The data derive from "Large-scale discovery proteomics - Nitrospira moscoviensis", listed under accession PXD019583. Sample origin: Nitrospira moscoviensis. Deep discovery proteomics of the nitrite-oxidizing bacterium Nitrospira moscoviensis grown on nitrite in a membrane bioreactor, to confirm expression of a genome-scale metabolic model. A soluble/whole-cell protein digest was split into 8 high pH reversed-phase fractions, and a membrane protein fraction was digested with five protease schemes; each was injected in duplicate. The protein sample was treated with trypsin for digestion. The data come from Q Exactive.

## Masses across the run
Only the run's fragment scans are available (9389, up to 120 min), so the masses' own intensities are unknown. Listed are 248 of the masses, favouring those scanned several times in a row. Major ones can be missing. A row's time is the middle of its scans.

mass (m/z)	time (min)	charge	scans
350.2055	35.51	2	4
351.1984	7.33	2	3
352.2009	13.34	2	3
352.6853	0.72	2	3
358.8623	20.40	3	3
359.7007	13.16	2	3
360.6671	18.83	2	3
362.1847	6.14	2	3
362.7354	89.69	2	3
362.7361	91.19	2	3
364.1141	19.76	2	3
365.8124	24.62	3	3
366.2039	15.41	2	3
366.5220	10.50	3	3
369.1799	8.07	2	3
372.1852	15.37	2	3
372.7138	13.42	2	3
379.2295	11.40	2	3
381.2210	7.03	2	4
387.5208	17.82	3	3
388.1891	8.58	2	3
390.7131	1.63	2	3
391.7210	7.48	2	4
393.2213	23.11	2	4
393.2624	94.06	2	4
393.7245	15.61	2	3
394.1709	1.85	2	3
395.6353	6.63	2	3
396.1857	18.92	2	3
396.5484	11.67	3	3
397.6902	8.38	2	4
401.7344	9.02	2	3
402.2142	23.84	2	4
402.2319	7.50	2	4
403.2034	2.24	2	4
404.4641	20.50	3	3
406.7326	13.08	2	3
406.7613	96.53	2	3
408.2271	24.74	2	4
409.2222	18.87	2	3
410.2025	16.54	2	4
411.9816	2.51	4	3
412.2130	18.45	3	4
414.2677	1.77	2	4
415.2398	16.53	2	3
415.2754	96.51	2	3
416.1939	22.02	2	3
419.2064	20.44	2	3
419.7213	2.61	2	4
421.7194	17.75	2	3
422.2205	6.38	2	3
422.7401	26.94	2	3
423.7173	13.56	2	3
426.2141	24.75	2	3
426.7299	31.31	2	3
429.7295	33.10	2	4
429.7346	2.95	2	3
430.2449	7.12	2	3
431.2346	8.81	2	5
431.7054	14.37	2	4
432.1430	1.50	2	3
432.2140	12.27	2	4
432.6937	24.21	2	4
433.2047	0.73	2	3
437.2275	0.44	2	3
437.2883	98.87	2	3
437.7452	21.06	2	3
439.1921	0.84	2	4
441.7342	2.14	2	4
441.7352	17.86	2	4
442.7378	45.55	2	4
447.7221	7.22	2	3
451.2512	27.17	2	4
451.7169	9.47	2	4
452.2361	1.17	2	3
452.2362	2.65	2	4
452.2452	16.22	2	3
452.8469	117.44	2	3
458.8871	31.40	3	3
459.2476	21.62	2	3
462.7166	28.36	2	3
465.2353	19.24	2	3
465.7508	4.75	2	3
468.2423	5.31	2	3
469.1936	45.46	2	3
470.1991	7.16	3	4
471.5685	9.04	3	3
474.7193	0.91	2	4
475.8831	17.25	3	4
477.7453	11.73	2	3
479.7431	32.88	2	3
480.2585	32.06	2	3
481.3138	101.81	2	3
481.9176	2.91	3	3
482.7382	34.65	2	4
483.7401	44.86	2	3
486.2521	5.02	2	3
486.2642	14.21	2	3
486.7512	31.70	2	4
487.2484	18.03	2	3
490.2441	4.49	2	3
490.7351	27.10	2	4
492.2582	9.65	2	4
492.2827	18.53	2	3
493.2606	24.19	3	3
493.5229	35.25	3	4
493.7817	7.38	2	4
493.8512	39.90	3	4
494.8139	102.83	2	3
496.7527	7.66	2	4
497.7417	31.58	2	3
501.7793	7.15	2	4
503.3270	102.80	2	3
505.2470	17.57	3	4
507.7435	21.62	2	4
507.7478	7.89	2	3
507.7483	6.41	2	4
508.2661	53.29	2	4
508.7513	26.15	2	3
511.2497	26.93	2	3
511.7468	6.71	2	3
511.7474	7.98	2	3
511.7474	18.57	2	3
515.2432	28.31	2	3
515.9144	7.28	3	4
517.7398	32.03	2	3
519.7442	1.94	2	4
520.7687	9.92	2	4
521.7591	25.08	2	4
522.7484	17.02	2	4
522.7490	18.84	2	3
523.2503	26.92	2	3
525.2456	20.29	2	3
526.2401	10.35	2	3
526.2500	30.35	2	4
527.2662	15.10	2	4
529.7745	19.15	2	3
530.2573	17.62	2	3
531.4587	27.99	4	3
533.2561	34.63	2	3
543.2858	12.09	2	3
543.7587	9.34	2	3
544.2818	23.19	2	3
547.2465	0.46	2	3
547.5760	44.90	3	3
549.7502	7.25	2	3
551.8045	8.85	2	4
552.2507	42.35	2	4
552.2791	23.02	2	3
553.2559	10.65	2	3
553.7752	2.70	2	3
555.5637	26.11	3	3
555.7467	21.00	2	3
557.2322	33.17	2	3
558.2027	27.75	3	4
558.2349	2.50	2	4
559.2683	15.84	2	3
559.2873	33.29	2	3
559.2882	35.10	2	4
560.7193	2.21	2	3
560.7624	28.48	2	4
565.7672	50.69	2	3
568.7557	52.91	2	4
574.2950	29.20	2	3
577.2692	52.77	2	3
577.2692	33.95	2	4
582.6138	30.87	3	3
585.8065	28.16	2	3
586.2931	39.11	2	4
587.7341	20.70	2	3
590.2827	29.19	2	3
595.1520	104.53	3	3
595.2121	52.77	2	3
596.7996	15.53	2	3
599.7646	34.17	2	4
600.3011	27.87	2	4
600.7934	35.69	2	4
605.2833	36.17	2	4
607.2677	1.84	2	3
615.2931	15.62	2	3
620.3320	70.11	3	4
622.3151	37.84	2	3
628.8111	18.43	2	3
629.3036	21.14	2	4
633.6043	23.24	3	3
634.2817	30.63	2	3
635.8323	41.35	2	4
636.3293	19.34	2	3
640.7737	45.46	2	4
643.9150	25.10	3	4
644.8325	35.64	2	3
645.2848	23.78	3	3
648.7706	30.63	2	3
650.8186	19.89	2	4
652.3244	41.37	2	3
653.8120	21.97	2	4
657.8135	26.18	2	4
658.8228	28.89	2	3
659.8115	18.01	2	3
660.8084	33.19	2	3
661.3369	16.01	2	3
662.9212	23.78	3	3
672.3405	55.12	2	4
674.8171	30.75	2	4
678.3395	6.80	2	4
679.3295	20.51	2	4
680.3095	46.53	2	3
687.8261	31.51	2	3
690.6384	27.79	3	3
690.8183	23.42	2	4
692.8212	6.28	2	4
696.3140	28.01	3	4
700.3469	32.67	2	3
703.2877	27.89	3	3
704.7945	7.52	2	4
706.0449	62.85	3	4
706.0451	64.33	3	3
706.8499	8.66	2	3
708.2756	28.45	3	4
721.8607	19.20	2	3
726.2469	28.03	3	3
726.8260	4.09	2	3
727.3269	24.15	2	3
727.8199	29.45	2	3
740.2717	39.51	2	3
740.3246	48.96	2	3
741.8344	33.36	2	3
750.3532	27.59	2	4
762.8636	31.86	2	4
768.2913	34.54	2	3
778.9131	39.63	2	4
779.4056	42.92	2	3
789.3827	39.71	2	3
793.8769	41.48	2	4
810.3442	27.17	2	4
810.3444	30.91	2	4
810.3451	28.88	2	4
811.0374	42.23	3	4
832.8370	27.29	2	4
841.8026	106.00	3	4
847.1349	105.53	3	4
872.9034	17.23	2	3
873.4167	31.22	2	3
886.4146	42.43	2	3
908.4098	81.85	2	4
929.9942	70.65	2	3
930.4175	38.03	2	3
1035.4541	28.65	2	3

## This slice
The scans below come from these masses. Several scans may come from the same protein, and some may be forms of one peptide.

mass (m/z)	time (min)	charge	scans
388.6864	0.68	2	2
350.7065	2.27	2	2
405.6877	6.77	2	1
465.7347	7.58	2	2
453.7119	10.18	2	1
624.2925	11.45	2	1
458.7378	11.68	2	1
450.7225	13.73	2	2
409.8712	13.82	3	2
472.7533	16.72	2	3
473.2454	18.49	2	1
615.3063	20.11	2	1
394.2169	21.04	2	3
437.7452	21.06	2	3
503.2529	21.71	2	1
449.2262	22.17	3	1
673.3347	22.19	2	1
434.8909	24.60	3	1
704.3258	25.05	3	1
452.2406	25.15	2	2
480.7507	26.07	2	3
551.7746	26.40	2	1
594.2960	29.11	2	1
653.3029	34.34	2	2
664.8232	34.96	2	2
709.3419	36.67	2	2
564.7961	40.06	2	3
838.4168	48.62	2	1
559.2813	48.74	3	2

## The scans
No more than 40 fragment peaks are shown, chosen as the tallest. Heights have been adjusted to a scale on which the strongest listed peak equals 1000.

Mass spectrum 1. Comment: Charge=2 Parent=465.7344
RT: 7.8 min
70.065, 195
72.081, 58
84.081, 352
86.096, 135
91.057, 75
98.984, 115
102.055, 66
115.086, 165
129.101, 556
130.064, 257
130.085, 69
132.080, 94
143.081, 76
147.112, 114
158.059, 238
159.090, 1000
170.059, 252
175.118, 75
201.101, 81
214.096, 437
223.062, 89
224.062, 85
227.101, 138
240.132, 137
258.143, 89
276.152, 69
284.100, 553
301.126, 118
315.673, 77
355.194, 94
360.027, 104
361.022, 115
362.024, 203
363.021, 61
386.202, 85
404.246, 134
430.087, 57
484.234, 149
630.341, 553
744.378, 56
Candidate peptides: {"WNPEKEK": "99%"}
Identified fragments:
70.065  imm P
84.081  imm K-NH3
102.055  imm E
129.101  y1-H2O
130.085  y1-NH3
147.112  y1
159.090  imm W
227.101  int PE
258.143  y2-H2O
276.152  y2
284.100  b2-NH3
301.126  b2
315.673  y5(2+)
355.194  int PEK
404.246  y3
484.234  int PEKE
630.341  y5
744.378  y6

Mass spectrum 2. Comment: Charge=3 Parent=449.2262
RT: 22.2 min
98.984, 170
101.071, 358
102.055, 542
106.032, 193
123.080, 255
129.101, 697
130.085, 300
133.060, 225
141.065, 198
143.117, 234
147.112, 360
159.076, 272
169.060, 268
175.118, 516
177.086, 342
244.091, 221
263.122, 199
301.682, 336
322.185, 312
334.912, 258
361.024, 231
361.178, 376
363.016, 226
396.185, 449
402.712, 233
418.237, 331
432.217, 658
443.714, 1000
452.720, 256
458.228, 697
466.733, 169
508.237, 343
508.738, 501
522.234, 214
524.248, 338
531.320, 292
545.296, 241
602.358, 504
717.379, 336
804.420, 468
Candidate peptides: {"QGLDQSDAIRDK": "99%"}
Identified fragments:
101.071  a1
129.101  y1-H2O
130.085  y1-NH3
147.112  y1
169.060  b2-NH3
301.682  y5(2+)
396.185  b4-H2O
402.712  y7(2+)
418.237  y3
458.228  y8-NH3(2+)
524.248  y9(2+)
531.320  y4
602.358  y5
717.379  y6
804.420  y7

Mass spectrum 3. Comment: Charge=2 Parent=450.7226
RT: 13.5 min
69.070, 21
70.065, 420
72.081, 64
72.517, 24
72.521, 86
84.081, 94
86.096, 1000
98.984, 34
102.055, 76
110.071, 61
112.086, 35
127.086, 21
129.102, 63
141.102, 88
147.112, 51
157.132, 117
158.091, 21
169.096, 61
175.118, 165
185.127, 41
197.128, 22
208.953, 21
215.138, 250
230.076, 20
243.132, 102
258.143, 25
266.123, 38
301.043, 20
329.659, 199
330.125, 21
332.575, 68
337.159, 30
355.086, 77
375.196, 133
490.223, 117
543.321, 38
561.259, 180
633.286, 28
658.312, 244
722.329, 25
Candidate peptides: {"IEPADAER": "99%"}
Identified fragments:
70.065  imm P
86.096  imm L/I
102.055  imm E
112.086  imm R-NH3
141.102  int PA-CO
158.091  y1-NH3
169.096  int PA
175.118  y1
215.138  a2
243.132  b2
329.659  y6(2+)
375.196  y3
490.223  y4
561.259  y5
658.312  y6

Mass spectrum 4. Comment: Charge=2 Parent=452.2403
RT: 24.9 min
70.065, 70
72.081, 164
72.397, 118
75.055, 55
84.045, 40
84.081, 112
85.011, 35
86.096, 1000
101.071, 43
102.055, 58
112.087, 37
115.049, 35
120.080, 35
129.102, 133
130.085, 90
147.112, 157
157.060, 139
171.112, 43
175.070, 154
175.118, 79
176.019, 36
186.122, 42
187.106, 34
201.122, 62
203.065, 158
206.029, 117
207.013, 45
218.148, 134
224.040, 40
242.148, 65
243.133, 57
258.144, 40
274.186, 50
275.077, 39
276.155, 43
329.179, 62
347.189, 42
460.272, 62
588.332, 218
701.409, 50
Candidate peptides: {"SDLGAIEAK": "99%"}
Identified fragments:
84.045  imm E-H2O
84.081  imm K-NH3
86.096  imm L/I
102.055  imm E
129.102  y1-H2O
130.085  y1-NH3
147.112  y1
171.112  int LG
175.070  a2
201.122  y2-NH3
203.065  b2
218.148  y2
242.148  int LGA
243.133  int IE
329.179  y3-H2O
347.189  y3
460.272  y4
588.332  y6
701.409  y7

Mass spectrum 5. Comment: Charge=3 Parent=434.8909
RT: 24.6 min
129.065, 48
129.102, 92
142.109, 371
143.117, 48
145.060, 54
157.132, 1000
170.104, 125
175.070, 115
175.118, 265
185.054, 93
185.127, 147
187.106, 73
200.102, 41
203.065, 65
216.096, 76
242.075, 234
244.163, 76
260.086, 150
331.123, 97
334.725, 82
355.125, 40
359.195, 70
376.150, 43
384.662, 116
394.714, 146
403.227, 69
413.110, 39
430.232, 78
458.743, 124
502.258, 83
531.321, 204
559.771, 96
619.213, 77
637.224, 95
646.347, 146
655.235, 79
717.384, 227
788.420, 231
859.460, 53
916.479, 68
Candidate peptides: {"AIDSGAAADKLDR": "99%"}
Identified fragments:
129.065  int GA
145.060  int SG
157.132  a2
175.070  int DS-CO
175.118  y1
185.054  int DS-H2O
185.127  b2
200.102  int GAA
203.065  int DS
216.096  int SGA
242.075  int DSG-H2O
260.086  int DSG
331.123  int DSGA
359.195  y6(2+)
394.714  y7(2+)
403.227  y3
430.232  y8(2+)
458.743  y9(2+)
502.258  y10(2+)
531.321  y4
559.771  y11(2+)
646.347  y5
717.384  y6
788.420  y7
859.460  y8
916.479  y9

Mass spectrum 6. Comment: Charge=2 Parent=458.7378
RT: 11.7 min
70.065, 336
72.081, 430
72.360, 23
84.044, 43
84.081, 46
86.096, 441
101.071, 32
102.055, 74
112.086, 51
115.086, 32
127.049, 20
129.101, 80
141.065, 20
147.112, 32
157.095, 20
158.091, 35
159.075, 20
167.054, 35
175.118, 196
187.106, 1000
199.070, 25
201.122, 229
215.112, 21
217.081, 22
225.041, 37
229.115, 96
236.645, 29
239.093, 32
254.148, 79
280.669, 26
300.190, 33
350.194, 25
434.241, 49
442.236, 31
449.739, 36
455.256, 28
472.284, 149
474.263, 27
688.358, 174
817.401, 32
Candidate peptides: {"VESEPTVR": "95%"}
Identified fragments:
70.065  imm P
72.081  imm V
84.044  imm E-H2O
102.055  imm E
112.086  imm R-NH3
158.091  y1-NH3
175.118  y1
199.070  int ES-H2O
201.122  a2
217.081  int ES
229.115  b2
236.645  y4(2+)
455.256  y4-NH3
472.284  y4
688.358  y6
817.401  y7

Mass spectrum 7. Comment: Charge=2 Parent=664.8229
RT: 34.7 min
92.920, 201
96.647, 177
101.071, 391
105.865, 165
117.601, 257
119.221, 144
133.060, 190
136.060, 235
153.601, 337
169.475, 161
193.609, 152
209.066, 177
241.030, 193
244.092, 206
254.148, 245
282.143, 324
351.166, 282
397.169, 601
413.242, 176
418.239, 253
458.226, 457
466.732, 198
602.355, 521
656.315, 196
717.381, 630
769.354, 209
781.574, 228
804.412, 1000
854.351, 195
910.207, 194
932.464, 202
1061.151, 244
Relative to scan 2, this peptide measures about 17.03 Da lighter. The peaks in common include scan 2's y3, y5, y6 and y7.
Candidate peptides: {"[Gln->pyro-Glu]-QGLDQSDAIRDK": "99%"}
Identified fragments:
101.071  imm Q
244.092  int DQ
254.148  a3
282.143  b3
397.169  b4
418.239  y3
458.226  y8-NH3(2+)
466.732  y8(2+)
602.355  y5
656.315  p-NH3(2+)
717.381  y6
804.412  y7
932.464  y8

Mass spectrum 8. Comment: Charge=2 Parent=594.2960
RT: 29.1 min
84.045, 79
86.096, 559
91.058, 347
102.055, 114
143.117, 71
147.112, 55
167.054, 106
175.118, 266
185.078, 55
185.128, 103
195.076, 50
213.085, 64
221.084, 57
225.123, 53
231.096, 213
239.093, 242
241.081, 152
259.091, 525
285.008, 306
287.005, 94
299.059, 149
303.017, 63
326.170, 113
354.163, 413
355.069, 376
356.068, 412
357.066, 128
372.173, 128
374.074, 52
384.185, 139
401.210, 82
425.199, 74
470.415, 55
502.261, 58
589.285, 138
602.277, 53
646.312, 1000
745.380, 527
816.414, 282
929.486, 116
Candidate peptides: {"EELAVGSTPER": "99%"}
Identified fragments:
84.045  imm E-H2O
86.096  imm L/I
102.055  a1
175.118  y1
185.128  int LA
231.096  a2
241.081  b2-H2O
259.091  b2
354.163  b3-H2O
372.173  b3
384.185  y3-NH3
401.210  y3
425.199  b4-H2O
502.261  y4
589.285  y5
646.312  y6
745.380  y7
816.414  y8
929.486  y9

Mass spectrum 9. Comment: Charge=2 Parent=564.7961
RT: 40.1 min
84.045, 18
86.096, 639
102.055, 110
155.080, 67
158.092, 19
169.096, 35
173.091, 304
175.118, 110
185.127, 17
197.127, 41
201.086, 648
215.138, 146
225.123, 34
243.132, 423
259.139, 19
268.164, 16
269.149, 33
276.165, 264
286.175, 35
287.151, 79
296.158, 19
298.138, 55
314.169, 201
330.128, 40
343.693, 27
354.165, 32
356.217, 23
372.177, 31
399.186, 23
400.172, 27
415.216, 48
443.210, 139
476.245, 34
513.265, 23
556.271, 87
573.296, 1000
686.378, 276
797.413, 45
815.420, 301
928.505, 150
Candidate peptides: {"AEIEIPAETR": "99%"}
Identified fragments:
84.045  imm E-H2O
86.096  imm L/I
102.055  imm E
158.092  y1-NH3
169.096  int PA
173.091  a2
175.118  y1
201.086  b2
215.138  int EI-CO
225.123  int EI-H2O
243.132  int EI
259.139  y2-NH3
276.165  y2
286.175  a3
287.151  y5(2+)
296.158  b3-H2O
298.138  int PAE
314.169  b3
343.693  y6(2+)
354.165  int EIE-H2O
356.217  int IEI
372.177  int EIE
399.186  int PAET
415.216  a4
443.210  b4
476.245  y4
556.271  y5-NH3
573.296  y5
686.378  y6
797.413  y7-H2O
815.420  y7
928.505  y8

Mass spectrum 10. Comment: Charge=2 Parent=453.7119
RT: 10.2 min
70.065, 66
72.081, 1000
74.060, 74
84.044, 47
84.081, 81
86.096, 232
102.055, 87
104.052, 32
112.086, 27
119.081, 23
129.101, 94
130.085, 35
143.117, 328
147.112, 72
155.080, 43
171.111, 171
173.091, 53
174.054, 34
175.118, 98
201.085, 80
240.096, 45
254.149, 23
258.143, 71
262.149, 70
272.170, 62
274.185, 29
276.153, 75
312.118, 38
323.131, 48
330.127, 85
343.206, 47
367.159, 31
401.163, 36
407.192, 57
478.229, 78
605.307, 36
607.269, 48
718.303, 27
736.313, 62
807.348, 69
Candidate peptides: {"VAEEAMEK": "99%"}
Identified fragments:
72.081  imm V
84.044  imm E-H2O
84.081  imm K-NH3
102.055  imm E
104.052  imm M
129.101  y1-H2O
130.085  y1-NH3
143.117  a2
147.112  y1
171.111  b2
173.091  int AE-CO
201.085  int AE
258.143  y2-H2O
276.153  y2
312.118  int AEE-H2O
330.127  int AEE
401.163  int AEEA
407.192  y3
478.229  y4
607.269  y5
718.303  y6-H2O
736.313  y6
807.348  y7

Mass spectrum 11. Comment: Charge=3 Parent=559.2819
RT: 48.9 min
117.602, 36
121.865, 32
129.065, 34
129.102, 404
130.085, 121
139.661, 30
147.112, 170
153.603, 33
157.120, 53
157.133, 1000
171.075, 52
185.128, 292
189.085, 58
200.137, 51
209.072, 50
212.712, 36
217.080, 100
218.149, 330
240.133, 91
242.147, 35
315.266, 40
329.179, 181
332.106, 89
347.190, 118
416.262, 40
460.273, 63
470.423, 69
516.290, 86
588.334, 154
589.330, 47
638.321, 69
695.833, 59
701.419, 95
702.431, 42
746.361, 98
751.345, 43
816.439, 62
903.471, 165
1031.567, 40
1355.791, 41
Compared with scan 4, this peptide measures about 772.36 Da heavier. Recurring here: that scan's y1, y2, y3, y4, y6 and y7.
Candidate peptides: {"ALTDDEKSDLGAIEAK": "99%"}
Identified fragments:
129.065  int GA
129.102  y1-H2O
130.085  y1-NH3
147.112  y1
157.133  a2
185.128  b2
189.085  int TD-CO
200.137  y2-H2O
217.080  int TD
218.149  y2
242.147  int LGA
329.179  y3-H2O
332.106  int TDD
347.190  y3
460.273  y4
516.290  y10(2+)
588.334  y6
638.321  y12(2+)
695.833  y13(2+)
701.419  y7
746.361  y14(2+)
816.439  y8
903.471  y9
1031.567  y10

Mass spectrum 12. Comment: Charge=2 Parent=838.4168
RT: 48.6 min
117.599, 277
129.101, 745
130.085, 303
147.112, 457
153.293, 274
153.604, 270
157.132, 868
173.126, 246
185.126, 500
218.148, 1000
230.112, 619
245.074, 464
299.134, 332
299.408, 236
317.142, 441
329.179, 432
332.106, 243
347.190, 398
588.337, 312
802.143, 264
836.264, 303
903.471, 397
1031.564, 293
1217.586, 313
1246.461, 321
The same neutral mass as scan 11, at another charge and at about the same time. The peaks in common include scan 11's b2, y1, y2, y3, y9 and y10.
Candidate peptides: {"ALTDDEKSDLGAIEAK": "90%"}
Identified fragments:
129.101  y1-H2O
130.085  y1-NH3
147.112  y1
157.132  a2
185.126  b2
218.148  y2
245.074  int DE
329.179  y3-H2O
332.106  int TDD
347.190  y3
903.471  y9
1031.564  y10

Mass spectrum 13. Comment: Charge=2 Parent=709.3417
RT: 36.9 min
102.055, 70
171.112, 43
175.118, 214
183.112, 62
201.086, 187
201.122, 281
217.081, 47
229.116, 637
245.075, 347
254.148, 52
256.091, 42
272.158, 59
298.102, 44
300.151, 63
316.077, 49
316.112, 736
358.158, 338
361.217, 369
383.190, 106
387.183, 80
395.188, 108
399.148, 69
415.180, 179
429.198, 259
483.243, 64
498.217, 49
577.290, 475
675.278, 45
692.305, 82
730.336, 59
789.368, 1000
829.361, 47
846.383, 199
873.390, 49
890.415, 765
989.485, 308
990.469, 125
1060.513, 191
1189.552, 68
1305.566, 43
Candidate peptides: {"IDEAVTPDTDSVR": "99%"}
Identified fragments:
102.055  imm E
171.112  int AV
175.118  y1
201.086  int EA
201.122  a2
217.081  int DT
229.116  b2
245.075  int DE
254.148  int AVT-H2O
272.158  int AVT
298.102  int DEA-H2O
300.151  int EAV
316.112  int DEA
358.158  b3
361.217  y3
395.188  y7(2+)
415.180  int DEAV
429.198  b4
577.290  y5
789.368  y7
873.390  y8-NH3
890.415  y8
989.485  y9
1060.513  y10
1189.552  y11

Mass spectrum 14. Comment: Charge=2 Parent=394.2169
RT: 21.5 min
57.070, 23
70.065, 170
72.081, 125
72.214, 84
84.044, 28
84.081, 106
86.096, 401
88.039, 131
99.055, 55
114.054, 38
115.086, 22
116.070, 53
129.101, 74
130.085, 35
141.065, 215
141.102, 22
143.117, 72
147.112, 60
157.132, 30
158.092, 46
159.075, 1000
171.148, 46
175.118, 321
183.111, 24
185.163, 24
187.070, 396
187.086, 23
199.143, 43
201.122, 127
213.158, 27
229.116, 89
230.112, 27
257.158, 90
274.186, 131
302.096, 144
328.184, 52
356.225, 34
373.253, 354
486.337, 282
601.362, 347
Candidate peptides: {"DADIVVR": "99%"}
Identified fragments:
72.081  imm V
86.096  imm L/I
88.039  a1
158.092  y1-NH3
159.075  a2
171.148  int VV-CO
175.118  y1
185.163  int IV-CO
187.070  b2
199.143  int VV
201.122  int DI-CO
213.158  int IV
229.116  int DI
257.158  y2-NH3
274.186  y2
302.096  b3
328.184  int DIV
356.225  y3-NH3
373.253  y3
486.337  y4
601.362  y5

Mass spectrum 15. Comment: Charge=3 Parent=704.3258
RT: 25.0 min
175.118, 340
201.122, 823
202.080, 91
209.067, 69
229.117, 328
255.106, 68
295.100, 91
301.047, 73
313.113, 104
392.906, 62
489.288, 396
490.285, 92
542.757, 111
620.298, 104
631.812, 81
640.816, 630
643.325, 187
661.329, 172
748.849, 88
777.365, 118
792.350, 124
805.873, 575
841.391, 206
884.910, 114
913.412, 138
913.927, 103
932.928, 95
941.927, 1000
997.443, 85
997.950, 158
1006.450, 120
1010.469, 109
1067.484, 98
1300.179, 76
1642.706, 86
Candidate peptides: {"VEGGSAGGSEPVGGPPDGDGTRR": "99%"}
Identified fragments:
175.118  y1
201.122  a2
202.080  int GGS
229.117  b2
489.288  y4
542.757  y11(2+)
631.812  y13-H2O(2+)
640.816  y13(2+)
643.325  y6-H2O
661.329  y6
748.849  y15(2+)
777.365  y16(2+)
805.873  y17(2+)
841.391  y18(2+)
884.910  y19(2+)
913.412  y20(2+)
932.928  y21-H2O(2+)
941.927  y21(2+)
997.443  y22-H2O(2+)
997.950  y22-H2O(2+) 13C
1006.450  y22(2+)
1010.469  y10-NH3
1067.484  y11-NH3

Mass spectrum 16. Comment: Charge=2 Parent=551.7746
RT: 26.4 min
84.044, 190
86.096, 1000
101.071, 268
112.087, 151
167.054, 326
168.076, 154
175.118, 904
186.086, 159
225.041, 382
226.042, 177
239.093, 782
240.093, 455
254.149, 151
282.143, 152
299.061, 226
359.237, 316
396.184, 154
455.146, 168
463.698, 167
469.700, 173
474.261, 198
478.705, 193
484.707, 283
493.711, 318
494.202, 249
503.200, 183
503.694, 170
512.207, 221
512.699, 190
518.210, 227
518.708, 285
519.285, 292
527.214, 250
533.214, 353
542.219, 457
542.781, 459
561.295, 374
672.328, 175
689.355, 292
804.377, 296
Against scan 2, this peptide measures about 243.12 Da lighter. Moved by the same mass: that scan's y3 to 175.118 (y1 here), y5 to 359.237 (y3 here), y6 to 474.261 (y4 here), y7 to 561.295 (y5 here).
Candidate peptides: {"QGLDQSDAIR": "99%"}
Identified fragments:
84.044  imm Q-NH3
86.096  imm L/I
101.071  a1
112.087  imm R-NH3
168.076  b2-H2O
175.118  y1
186.086  b2
282.143  b3-NH3
359.237  y3
396.184  b4-H2O
474.261  y4
561.295  y5
672.328  y6-NH3
689.355  y6
804.377  y7

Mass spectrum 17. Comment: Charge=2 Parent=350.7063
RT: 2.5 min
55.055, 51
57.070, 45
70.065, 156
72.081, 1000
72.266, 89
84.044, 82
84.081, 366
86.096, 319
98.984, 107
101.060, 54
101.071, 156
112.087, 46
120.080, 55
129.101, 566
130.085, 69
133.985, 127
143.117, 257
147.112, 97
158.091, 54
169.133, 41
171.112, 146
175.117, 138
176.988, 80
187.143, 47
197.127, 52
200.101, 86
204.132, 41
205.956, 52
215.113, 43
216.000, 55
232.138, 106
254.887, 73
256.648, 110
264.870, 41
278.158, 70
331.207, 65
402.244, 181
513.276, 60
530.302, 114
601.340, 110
Candidate peptides: {"VAQAVGR": "99%"}
Identified fragments:
72.081  imm V
84.044  imm Q-NH3
101.071  imm Q
112.087  imm R-NH3
143.117  a2
158.091  y1-NH3
171.112  b2
175.117  y1
200.101  int AQ
215.113  y2-NH3
232.138  y2
331.207  y3
402.244  y4
513.276  y5-NH3
530.302  y5
601.340  y6

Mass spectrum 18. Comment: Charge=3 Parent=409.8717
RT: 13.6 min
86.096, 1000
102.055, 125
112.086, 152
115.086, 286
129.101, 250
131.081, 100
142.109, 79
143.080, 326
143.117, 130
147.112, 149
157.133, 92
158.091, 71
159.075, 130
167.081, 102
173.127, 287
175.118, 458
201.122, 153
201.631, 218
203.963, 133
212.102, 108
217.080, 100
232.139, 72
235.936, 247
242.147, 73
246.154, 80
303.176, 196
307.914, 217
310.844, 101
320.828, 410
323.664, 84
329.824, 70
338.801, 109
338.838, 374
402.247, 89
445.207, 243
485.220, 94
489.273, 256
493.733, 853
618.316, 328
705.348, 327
Candidate peptides: {"AAVPNEEDARR": "99%"}
Identified fragments:
102.055  imm E
112.086  imm R-NH3
115.086  a2
143.080  b2
158.091  y1-NH3
175.118  y1
201.631  y3(2+)
242.147  b3
323.664  y5(2+)
445.207  y7(2+)
485.220  y8-NH3(2+)
493.733  y8(2+)
Further peaks fit a co-eluting peptide: LSESVAGR/2 at m/z 409.72, with b2 201.122, y2 232.139, y3 303.176, y5 489.273, y6 618.316, y7 705.348

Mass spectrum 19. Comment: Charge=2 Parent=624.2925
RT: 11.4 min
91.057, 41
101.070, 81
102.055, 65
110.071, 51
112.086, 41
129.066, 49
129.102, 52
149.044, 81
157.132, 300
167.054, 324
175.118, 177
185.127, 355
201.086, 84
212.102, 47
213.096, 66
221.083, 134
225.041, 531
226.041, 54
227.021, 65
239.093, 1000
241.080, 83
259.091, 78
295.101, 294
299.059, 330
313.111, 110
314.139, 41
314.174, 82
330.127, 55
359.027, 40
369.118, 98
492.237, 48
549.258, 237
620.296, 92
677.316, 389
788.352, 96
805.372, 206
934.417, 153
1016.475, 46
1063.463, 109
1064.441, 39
Candidate peptides: {"LAEEQGAGSTER": "99%"}
Identified fragments:
101.070  imm Q
102.055  imm E
112.086  imm R-NH3
157.132  a2
175.118  y1
185.127  b2
330.127  int AEE
492.237  y4
549.258  y5
620.296  y6
677.316  y7
788.352  y8-NH3
805.372  y8
934.417  y9
1063.463  y10

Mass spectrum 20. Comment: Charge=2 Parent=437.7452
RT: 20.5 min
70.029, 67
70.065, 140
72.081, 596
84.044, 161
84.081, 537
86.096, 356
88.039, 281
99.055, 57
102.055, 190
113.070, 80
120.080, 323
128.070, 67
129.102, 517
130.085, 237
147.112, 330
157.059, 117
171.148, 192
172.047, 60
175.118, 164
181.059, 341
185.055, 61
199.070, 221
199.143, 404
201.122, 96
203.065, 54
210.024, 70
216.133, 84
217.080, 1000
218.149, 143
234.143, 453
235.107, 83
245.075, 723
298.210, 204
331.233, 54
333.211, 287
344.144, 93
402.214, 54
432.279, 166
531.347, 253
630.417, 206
Candidate peptides: {"DEVVVVSK": "99%"}
Identified fragments:
72.081  imm V
84.044  imm E-H2O
84.081  imm K-NH3
88.039  a1
102.055  imm E
129.102  y1-H2O
130.085  y1-NH3
147.112  y1
171.148  int VV-CO
199.143  int VV
216.133  y2-H2O
217.080  a2
234.143  y2
245.075  b2
298.210  int VVV
333.211  y3
344.144  b3
432.279  y4
531.347  y5
630.417  y6

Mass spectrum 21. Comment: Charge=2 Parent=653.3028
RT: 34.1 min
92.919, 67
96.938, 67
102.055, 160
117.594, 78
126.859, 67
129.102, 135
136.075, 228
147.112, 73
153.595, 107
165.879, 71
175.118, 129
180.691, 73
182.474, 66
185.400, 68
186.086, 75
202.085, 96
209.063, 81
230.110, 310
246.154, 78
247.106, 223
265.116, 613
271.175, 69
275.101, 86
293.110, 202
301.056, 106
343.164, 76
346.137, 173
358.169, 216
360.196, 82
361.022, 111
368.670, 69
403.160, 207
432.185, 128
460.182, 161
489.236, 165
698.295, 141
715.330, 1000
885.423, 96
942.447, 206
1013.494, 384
Candidate peptides: {"EYAGGLPEENAR": "99%"}
Identified fragments:
102.055  a1
136.075  imm Y
175.118  y1
186.086  int NA
246.154  y2
265.116  a2
275.101  b2-H2O
293.110  b2
343.164  y3-NH3
346.137  b3-H2O
358.169  y6(2+)
360.196  y3
403.160  b4-H2O
460.182  b5-H2O
489.236  y4
698.295  y6-NH3
715.330  y6
885.423  y8
942.447  y9
1013.494  y10

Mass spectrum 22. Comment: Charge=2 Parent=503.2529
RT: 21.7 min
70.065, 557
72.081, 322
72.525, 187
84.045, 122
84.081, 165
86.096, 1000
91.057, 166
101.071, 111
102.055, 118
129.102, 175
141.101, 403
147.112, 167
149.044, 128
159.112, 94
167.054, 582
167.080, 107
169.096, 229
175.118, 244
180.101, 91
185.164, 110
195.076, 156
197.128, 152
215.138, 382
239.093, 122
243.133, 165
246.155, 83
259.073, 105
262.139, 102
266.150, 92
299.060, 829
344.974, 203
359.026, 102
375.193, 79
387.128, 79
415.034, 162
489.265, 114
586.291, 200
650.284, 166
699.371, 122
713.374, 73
Candidate peptides: {"ELLM[Oxidation]QEAR": "99%"}
Identified fragments:
84.045  imm E-H2O
86.096  imm L/I
101.071  imm Q
102.055  a1
175.118  y1
215.138  a2
243.133  b2
246.155  y2
375.193  y3
586.291  y5-CH4SO
650.284  y5
699.371  y6-CH4SO

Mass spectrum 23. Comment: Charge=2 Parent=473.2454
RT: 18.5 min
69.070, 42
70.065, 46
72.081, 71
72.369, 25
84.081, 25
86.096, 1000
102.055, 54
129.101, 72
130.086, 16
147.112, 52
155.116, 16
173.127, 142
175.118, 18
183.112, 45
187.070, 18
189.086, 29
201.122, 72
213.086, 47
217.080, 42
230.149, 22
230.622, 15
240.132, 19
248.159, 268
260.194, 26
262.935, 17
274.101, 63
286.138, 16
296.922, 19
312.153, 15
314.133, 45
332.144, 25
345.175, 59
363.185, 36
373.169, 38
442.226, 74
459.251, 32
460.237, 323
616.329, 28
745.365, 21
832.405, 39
Candidate peptides: {"ISEGVPN[Deamidated]TK": "99%"}
Identified fragments:
70.065  imm P
72.081  imm V
84.081  imm K-NH3
86.096  imm L/I
102.055  imm E
129.101  y1-H2O
130.086  y1-NH3
147.112  y1
173.127  a2
183.112  b2-H2O
187.070  int EG
189.086  int SE-CO
201.122  b2
213.086  int PN[Deamidated]
217.080  int SE
230.149  y2-H2O
230.622  y4(2+)
248.159  y2
274.101  int SEG
286.138  int EGV
312.153  b3-H2O
314.133  int PN[Deamidated]T
345.175  y3-H2O
363.185  y3
373.169  int SEGV
442.226  y4-H2O
460.237  y4
616.329  y6
745.365  y7
832.405  y8

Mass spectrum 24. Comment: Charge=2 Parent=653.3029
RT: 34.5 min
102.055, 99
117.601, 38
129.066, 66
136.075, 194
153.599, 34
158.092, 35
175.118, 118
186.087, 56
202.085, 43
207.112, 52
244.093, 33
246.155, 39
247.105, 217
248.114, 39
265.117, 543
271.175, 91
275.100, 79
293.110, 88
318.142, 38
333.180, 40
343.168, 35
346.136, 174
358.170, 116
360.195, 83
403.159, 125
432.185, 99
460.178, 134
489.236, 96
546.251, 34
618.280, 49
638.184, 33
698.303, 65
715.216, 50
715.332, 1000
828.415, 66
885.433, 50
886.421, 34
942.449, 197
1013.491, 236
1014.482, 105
Same precursor as scan 21 and at about the same time. Recurring here: scan 21's y2, y3, y4, y6, y6(2+), y8, y9 and y10.
Candidate peptides: {"EYAGGLPEENAR": "99%"}
Identified fragments:
102.055  a1
129.066  int AG
136.075  imm Y
158.092  y1-NH3
175.118  y1
186.087  int NA
244.093  int EN
246.155  y2
265.117  a2
275.100  b2-H2O
293.110  b2
343.168  y3-NH3
346.136  b3-H2O
358.170  y6(2+)
360.195  y3
403.159  b4-H2O
460.178  b5-H2O
489.236  y4
618.280  y5
698.303  y6-NH3
715.332  y6
828.415  y7
885.433  y8
942.449  y9
1013.491  y10

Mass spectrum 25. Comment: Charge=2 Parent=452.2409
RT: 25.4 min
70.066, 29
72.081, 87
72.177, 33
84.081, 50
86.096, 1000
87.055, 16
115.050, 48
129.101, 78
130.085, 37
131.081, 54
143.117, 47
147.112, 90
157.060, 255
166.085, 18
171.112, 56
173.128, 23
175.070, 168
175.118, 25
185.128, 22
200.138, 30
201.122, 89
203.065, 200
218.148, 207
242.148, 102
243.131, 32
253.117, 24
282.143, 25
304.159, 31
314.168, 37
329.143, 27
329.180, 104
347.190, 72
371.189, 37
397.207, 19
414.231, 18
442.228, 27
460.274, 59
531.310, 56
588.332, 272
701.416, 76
Same precursor as scan 4 and at about the same time. Recurring here: that scan's b2, y1, y2, y3, y4, y6 and y7.
Candidate peptides: {"SDLGAIEAK": "99%"}
Identified fragments:
84.081  imm K-NH3
86.096  imm L/I
129.101  y1-H2O
130.085  y1-NH3
143.117  int LG-CO
147.112  y1
171.112  int LG
175.070  a2
185.128  int AI
200.138  y2-H2O
201.122  y2-NH3
203.065  b2
218.148  y2
242.148  int LGA
243.131  int IE
314.168  int AIE
329.180  y3-H2O
347.190  y3
371.189  int GAIE
460.274  y4
531.310  y5
588.332  y6
701.416  y7

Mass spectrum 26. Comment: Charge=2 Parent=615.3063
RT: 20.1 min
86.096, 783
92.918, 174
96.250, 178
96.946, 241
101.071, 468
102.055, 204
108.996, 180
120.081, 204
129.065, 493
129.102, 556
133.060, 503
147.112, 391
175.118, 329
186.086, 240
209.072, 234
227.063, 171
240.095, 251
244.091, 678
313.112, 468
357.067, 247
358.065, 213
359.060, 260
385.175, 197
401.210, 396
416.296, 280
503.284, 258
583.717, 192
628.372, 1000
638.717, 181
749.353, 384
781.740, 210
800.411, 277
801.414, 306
Candidate peptides: {"DQSVGDPDRLK": "85%"}
Identified fragments:
86.096  imm L/I
101.071  imm Q
129.102  y1-H2O
147.112  y1
227.063  b2-NH3
244.091  b2
313.112  b3-H2O
416.296  y3
628.372  y5
800.411  y7

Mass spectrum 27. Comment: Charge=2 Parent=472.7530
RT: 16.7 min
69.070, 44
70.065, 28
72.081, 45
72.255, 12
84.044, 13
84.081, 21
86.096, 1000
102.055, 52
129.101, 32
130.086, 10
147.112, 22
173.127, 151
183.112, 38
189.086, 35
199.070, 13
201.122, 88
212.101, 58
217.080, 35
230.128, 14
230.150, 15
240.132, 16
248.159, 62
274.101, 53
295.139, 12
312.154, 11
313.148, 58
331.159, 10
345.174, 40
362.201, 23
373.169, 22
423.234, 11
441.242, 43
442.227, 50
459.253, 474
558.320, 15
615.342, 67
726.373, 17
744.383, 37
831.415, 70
Compared with scan 23, the neutral mass is about 0.98 Da lighter. The peaks in common include that scan's b2, y1 and y2. Shifted by that mass, divided by the ion's charge: scan 23's y3 to 362.201, y4 to 459.253, y4(2+) to 230.128, y6 to 615.342, y7 to 744.383.
Candidate peptides: {"ISEGVPNTK": "99%"}
Identified fragments:
70.065  imm P
72.081  imm V
84.044  imm E-H2O
84.081  imm K-NH3
86.096  imm L/I
102.055  imm E
129.101  y1-H2O
130.086  y1-NH3
147.112  y1
173.127  a2
183.112  b2-H2O
189.086  int SE-CO
199.070  int SE-H2O
201.122  b2
212.101  int PN
217.080  int SE
230.128  y4(2+)
230.150  y2-H2O
248.159  y2
274.101  int SEG
295.139  int PNT-H2O
312.154  b3-H2O
313.148  int PNT
345.174  y3-NH3
362.201  y3
373.169  int SEGV
441.242  y4-H2O
442.227  y4-NH3
459.253  y4
558.320  y5
615.342  y6
726.373  y7-H2O
744.383  y7
831.415  y8

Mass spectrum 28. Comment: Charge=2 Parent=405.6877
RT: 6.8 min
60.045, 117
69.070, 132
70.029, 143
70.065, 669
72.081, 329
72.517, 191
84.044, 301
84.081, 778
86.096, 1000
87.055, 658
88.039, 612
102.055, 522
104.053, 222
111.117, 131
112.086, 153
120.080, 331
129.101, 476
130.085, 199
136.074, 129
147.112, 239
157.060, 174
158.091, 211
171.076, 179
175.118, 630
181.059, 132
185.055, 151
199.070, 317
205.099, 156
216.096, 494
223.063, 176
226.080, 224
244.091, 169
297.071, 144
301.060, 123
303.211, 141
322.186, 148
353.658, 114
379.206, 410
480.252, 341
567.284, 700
Candidate peptides: {"NESTGFR": "99%"}
Identified fragments:
60.045  imm S
84.044  imm E-H2O
87.055  a1
102.055  imm E
112.086  imm R-NH3
120.080  imm F
158.091  y1-NH3
175.118  y1
216.096  a2
226.080  b2-H2O
244.091  b2
322.186  y2
379.206  y3
480.252  y4
567.284  y5

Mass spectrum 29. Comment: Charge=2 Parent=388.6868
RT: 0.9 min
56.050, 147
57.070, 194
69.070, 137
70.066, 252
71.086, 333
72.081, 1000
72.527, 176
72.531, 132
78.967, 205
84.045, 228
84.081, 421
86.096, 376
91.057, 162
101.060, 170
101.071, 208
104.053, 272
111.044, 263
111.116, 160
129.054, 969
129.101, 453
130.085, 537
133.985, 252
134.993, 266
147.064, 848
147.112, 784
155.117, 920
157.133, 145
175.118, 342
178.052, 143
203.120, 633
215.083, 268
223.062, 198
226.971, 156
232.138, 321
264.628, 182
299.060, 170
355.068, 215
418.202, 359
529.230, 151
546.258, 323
Candidate peptides: {"VMQGEGR": "95%"}
Identified fragments:
72.081  imm V
84.045  imm E-H2O
101.071  imm Q
104.053  imm M
175.118  y1
203.120  a2
232.138  y2
264.628  y5-H2O(2+)
418.202  y4
529.230  y5-NH3
546.258  y5

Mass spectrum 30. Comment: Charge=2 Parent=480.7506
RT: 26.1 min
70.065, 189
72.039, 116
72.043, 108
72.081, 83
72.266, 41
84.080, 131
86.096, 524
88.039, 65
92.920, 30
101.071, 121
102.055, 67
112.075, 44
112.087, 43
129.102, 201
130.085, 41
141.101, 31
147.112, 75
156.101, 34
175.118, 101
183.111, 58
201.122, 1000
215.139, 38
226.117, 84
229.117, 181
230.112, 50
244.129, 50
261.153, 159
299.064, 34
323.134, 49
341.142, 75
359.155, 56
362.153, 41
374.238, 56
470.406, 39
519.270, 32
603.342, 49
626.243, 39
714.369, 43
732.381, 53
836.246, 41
Candidate peptides: {"DLETQINK": "99%"}
Identified fragments:
84.080  imm K-NH3
86.096  imm L/I
88.039  a1
101.071  imm Q
102.055  imm E
129.102  y1-H2O
130.085  y1-NH3
147.112  y1
201.122  a2
229.117  b2
230.112  int TQ
244.129  y2-NH3
261.153  y2
341.142  int ETQ-H2O
359.155  int ETQ
374.238  y3
603.342  y5
714.369  y6-H2O
732.381  y6

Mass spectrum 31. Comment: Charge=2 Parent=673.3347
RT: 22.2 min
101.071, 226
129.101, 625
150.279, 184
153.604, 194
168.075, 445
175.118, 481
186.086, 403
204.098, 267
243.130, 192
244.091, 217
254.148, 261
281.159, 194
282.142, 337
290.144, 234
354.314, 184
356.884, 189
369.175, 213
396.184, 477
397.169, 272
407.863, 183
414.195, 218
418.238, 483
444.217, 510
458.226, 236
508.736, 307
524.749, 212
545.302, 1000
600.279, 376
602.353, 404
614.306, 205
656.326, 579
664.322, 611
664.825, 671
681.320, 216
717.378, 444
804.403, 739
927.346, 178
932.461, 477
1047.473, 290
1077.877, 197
Same neutral mass as scan 2, in a different charge state and at about the same time. The peaks in common include scan 2's y3, y5, y6 and y7.
Candidate peptides: {"QGLDQSDAIRDK": "99%"}
Identified fragments:
101.071  a1
129.101  y1-H2O
168.075  b2-H2O
186.086  b2
244.091  int DQ
281.159  b3-H2O
282.142  b3-NH3
396.184  b4-H2O
397.169  b4-NH3
414.195  b4
418.238  y3
458.226  y8-NH3(2+)
600.279  b11(2+)
602.353  y5
664.322  p-H2O(2+)
664.825  p-NH3(2+)
717.378  y6
804.403  y7
932.461  y8

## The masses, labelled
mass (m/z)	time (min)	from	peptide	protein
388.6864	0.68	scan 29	VMQGEGR	TldD/PmbA family protein (A0A0K2GK14)
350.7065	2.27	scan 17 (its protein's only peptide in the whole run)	VAQAVGR	ABC-type transport system periplasmic binding protein (A0A0K2GAE3) (rests on one peptide)
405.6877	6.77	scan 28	NESTGFR	Sulfatase-modifying factor enzyme-like domain-containing protein (A0A0K2GIZ1)
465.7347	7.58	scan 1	WNPEKEK	nrtB
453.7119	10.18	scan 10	VAEEAMEK	TldD/PmbA family protein (A0A0K2GK14)
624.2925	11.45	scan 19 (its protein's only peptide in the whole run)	LAEEQGAGSTER	lig (rests on one peptide)
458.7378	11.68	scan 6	VESEPTVR	Sulfatase-modifying factor enzyme-like domain-containing protein (A0A0K2GIZ1)
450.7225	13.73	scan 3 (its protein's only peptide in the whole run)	IEPADAER	cmk (rests on one peptide)
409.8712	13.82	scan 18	AAVPNEEDARR	DUF255 domain-containing protein (A0A0K2GD45)
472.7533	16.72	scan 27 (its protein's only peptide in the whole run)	ISEGVPNTK	Putative Cytochrome c (A0A0K2G980) (rests on one peptide)
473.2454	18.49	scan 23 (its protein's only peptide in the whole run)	ISEGVPN[Deamidated]TK	Putative Cytochrome c (A0A0K2G980) (rests on one peptide)
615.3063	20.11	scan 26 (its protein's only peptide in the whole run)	DQSVGDPDRLK	Putative Amidohydrolase (A0A0K2GA91) (rests on one peptide)
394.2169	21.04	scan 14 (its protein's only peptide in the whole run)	DADIVVR	purA (rests on one peptide)
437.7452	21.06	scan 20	DEVVVVSK	DUF255 domain-containing protein (A0A0K2GD45)
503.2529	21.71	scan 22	ELLM[Oxidation]QEAR	peptidylprolyl isomerase (A0A0K2GJH1)
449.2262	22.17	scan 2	QGLDQSDAIRDK	peptidylprolyl isomerase (A0A0K2GJH1)
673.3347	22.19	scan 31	QGLDQSDAIRDK	peptidylprolyl isomerase (A0A0K2GJH1)
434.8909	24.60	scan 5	AIDSGAAADKLDR	trpD
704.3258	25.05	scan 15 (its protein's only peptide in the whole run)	VEGGSAGGSEPVGGPPDGDGTRR	RRM domain-containing protein (A0A0K2GHL5) (rests on one peptide)
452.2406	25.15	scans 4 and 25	SDLGAIEAK	Periplasmic heavy metal sensor (A0A0K2GH25)
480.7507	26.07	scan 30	DLETQINK	peptidylprolyl isomerase (A0A0K2GJH1)
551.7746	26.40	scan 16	QGLDQSDAIR	peptidylprolyl isomerase (A0A0K2GJH1)
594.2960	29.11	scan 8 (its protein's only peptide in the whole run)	EELAVGSTPER	Phosphohistidine phosphatase SixA (A0A0K2GC44) (rests on one peptide)
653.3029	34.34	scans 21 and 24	EYAGGLPEENAR	trpD
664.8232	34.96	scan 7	[Gln->pyro-Glu]-QGLDQSDAIRDK	peptidylprolyl isomerase (A0A0K2GJH1)
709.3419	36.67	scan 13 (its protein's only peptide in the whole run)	IDEAVTPDTDSVR	glgA (rests on one peptide)
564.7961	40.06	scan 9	AEIEIPAETR	nrtB
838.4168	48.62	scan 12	ALTDDEKSDLGAIEAK	Periplasmic heavy metal sensor (A0A0K2GH25)
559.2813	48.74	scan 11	ALTDDEKSDLGAIEAK	Periplasmic heavy metal sensor (A0A0K2GH25)

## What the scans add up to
- Scans 1 and 9: 2 peptides of Nitrate ABC transporter, integral membrane subunit (Modular protein) (nrtB, A0A0K2G9T2). These scans cover residues 11-20 and 92-98 of its 325 residues.
- Scans 2, 7, 16, 22, 30 and 31: 4 peptides of peptidylprolyl isomerase (NITMOv2_4628, A0A0K2GJH1). These scans cover residues 81-88, 90-101 and 162-169 of its 292 residues.
- Scans 4, 11, 12 and 25: 2 peptides of Periplasmic heavy metal sensor (NITMOv2_3763, A0A0K2GH25). These scans cover residues 109-124 of its 210 residues.
- Scans 5, 21 and 24: 2 peptides of Anthranilate phosphoribosyltransferase (trpD, A0A0K2GCM4). These scans cover residues 263-274 and 318-330 of its 341 residues.
- Scans 6 and 28: 2 peptides of Sulfatase-modifying factor enzyme-like domain-containing protein (NITMOv2_4526, A0A0K2GIZ1). These scans cover residues 253-267 of its 275 residues.
- Scans 10 and 29: 2 peptides of TldD/PmbA family protein (NITMOv2_4831, A0A0K2GK14). These scans cover residues 219-226 and 478-484 of its 484 residues.
- Scans 18 and 20: 2 peptides of DUF255 domain-containing protein (NITMOv2_2100, A0A0K2GD45). These scans cover residues 343-353 and 807-814 of its 1224 residues.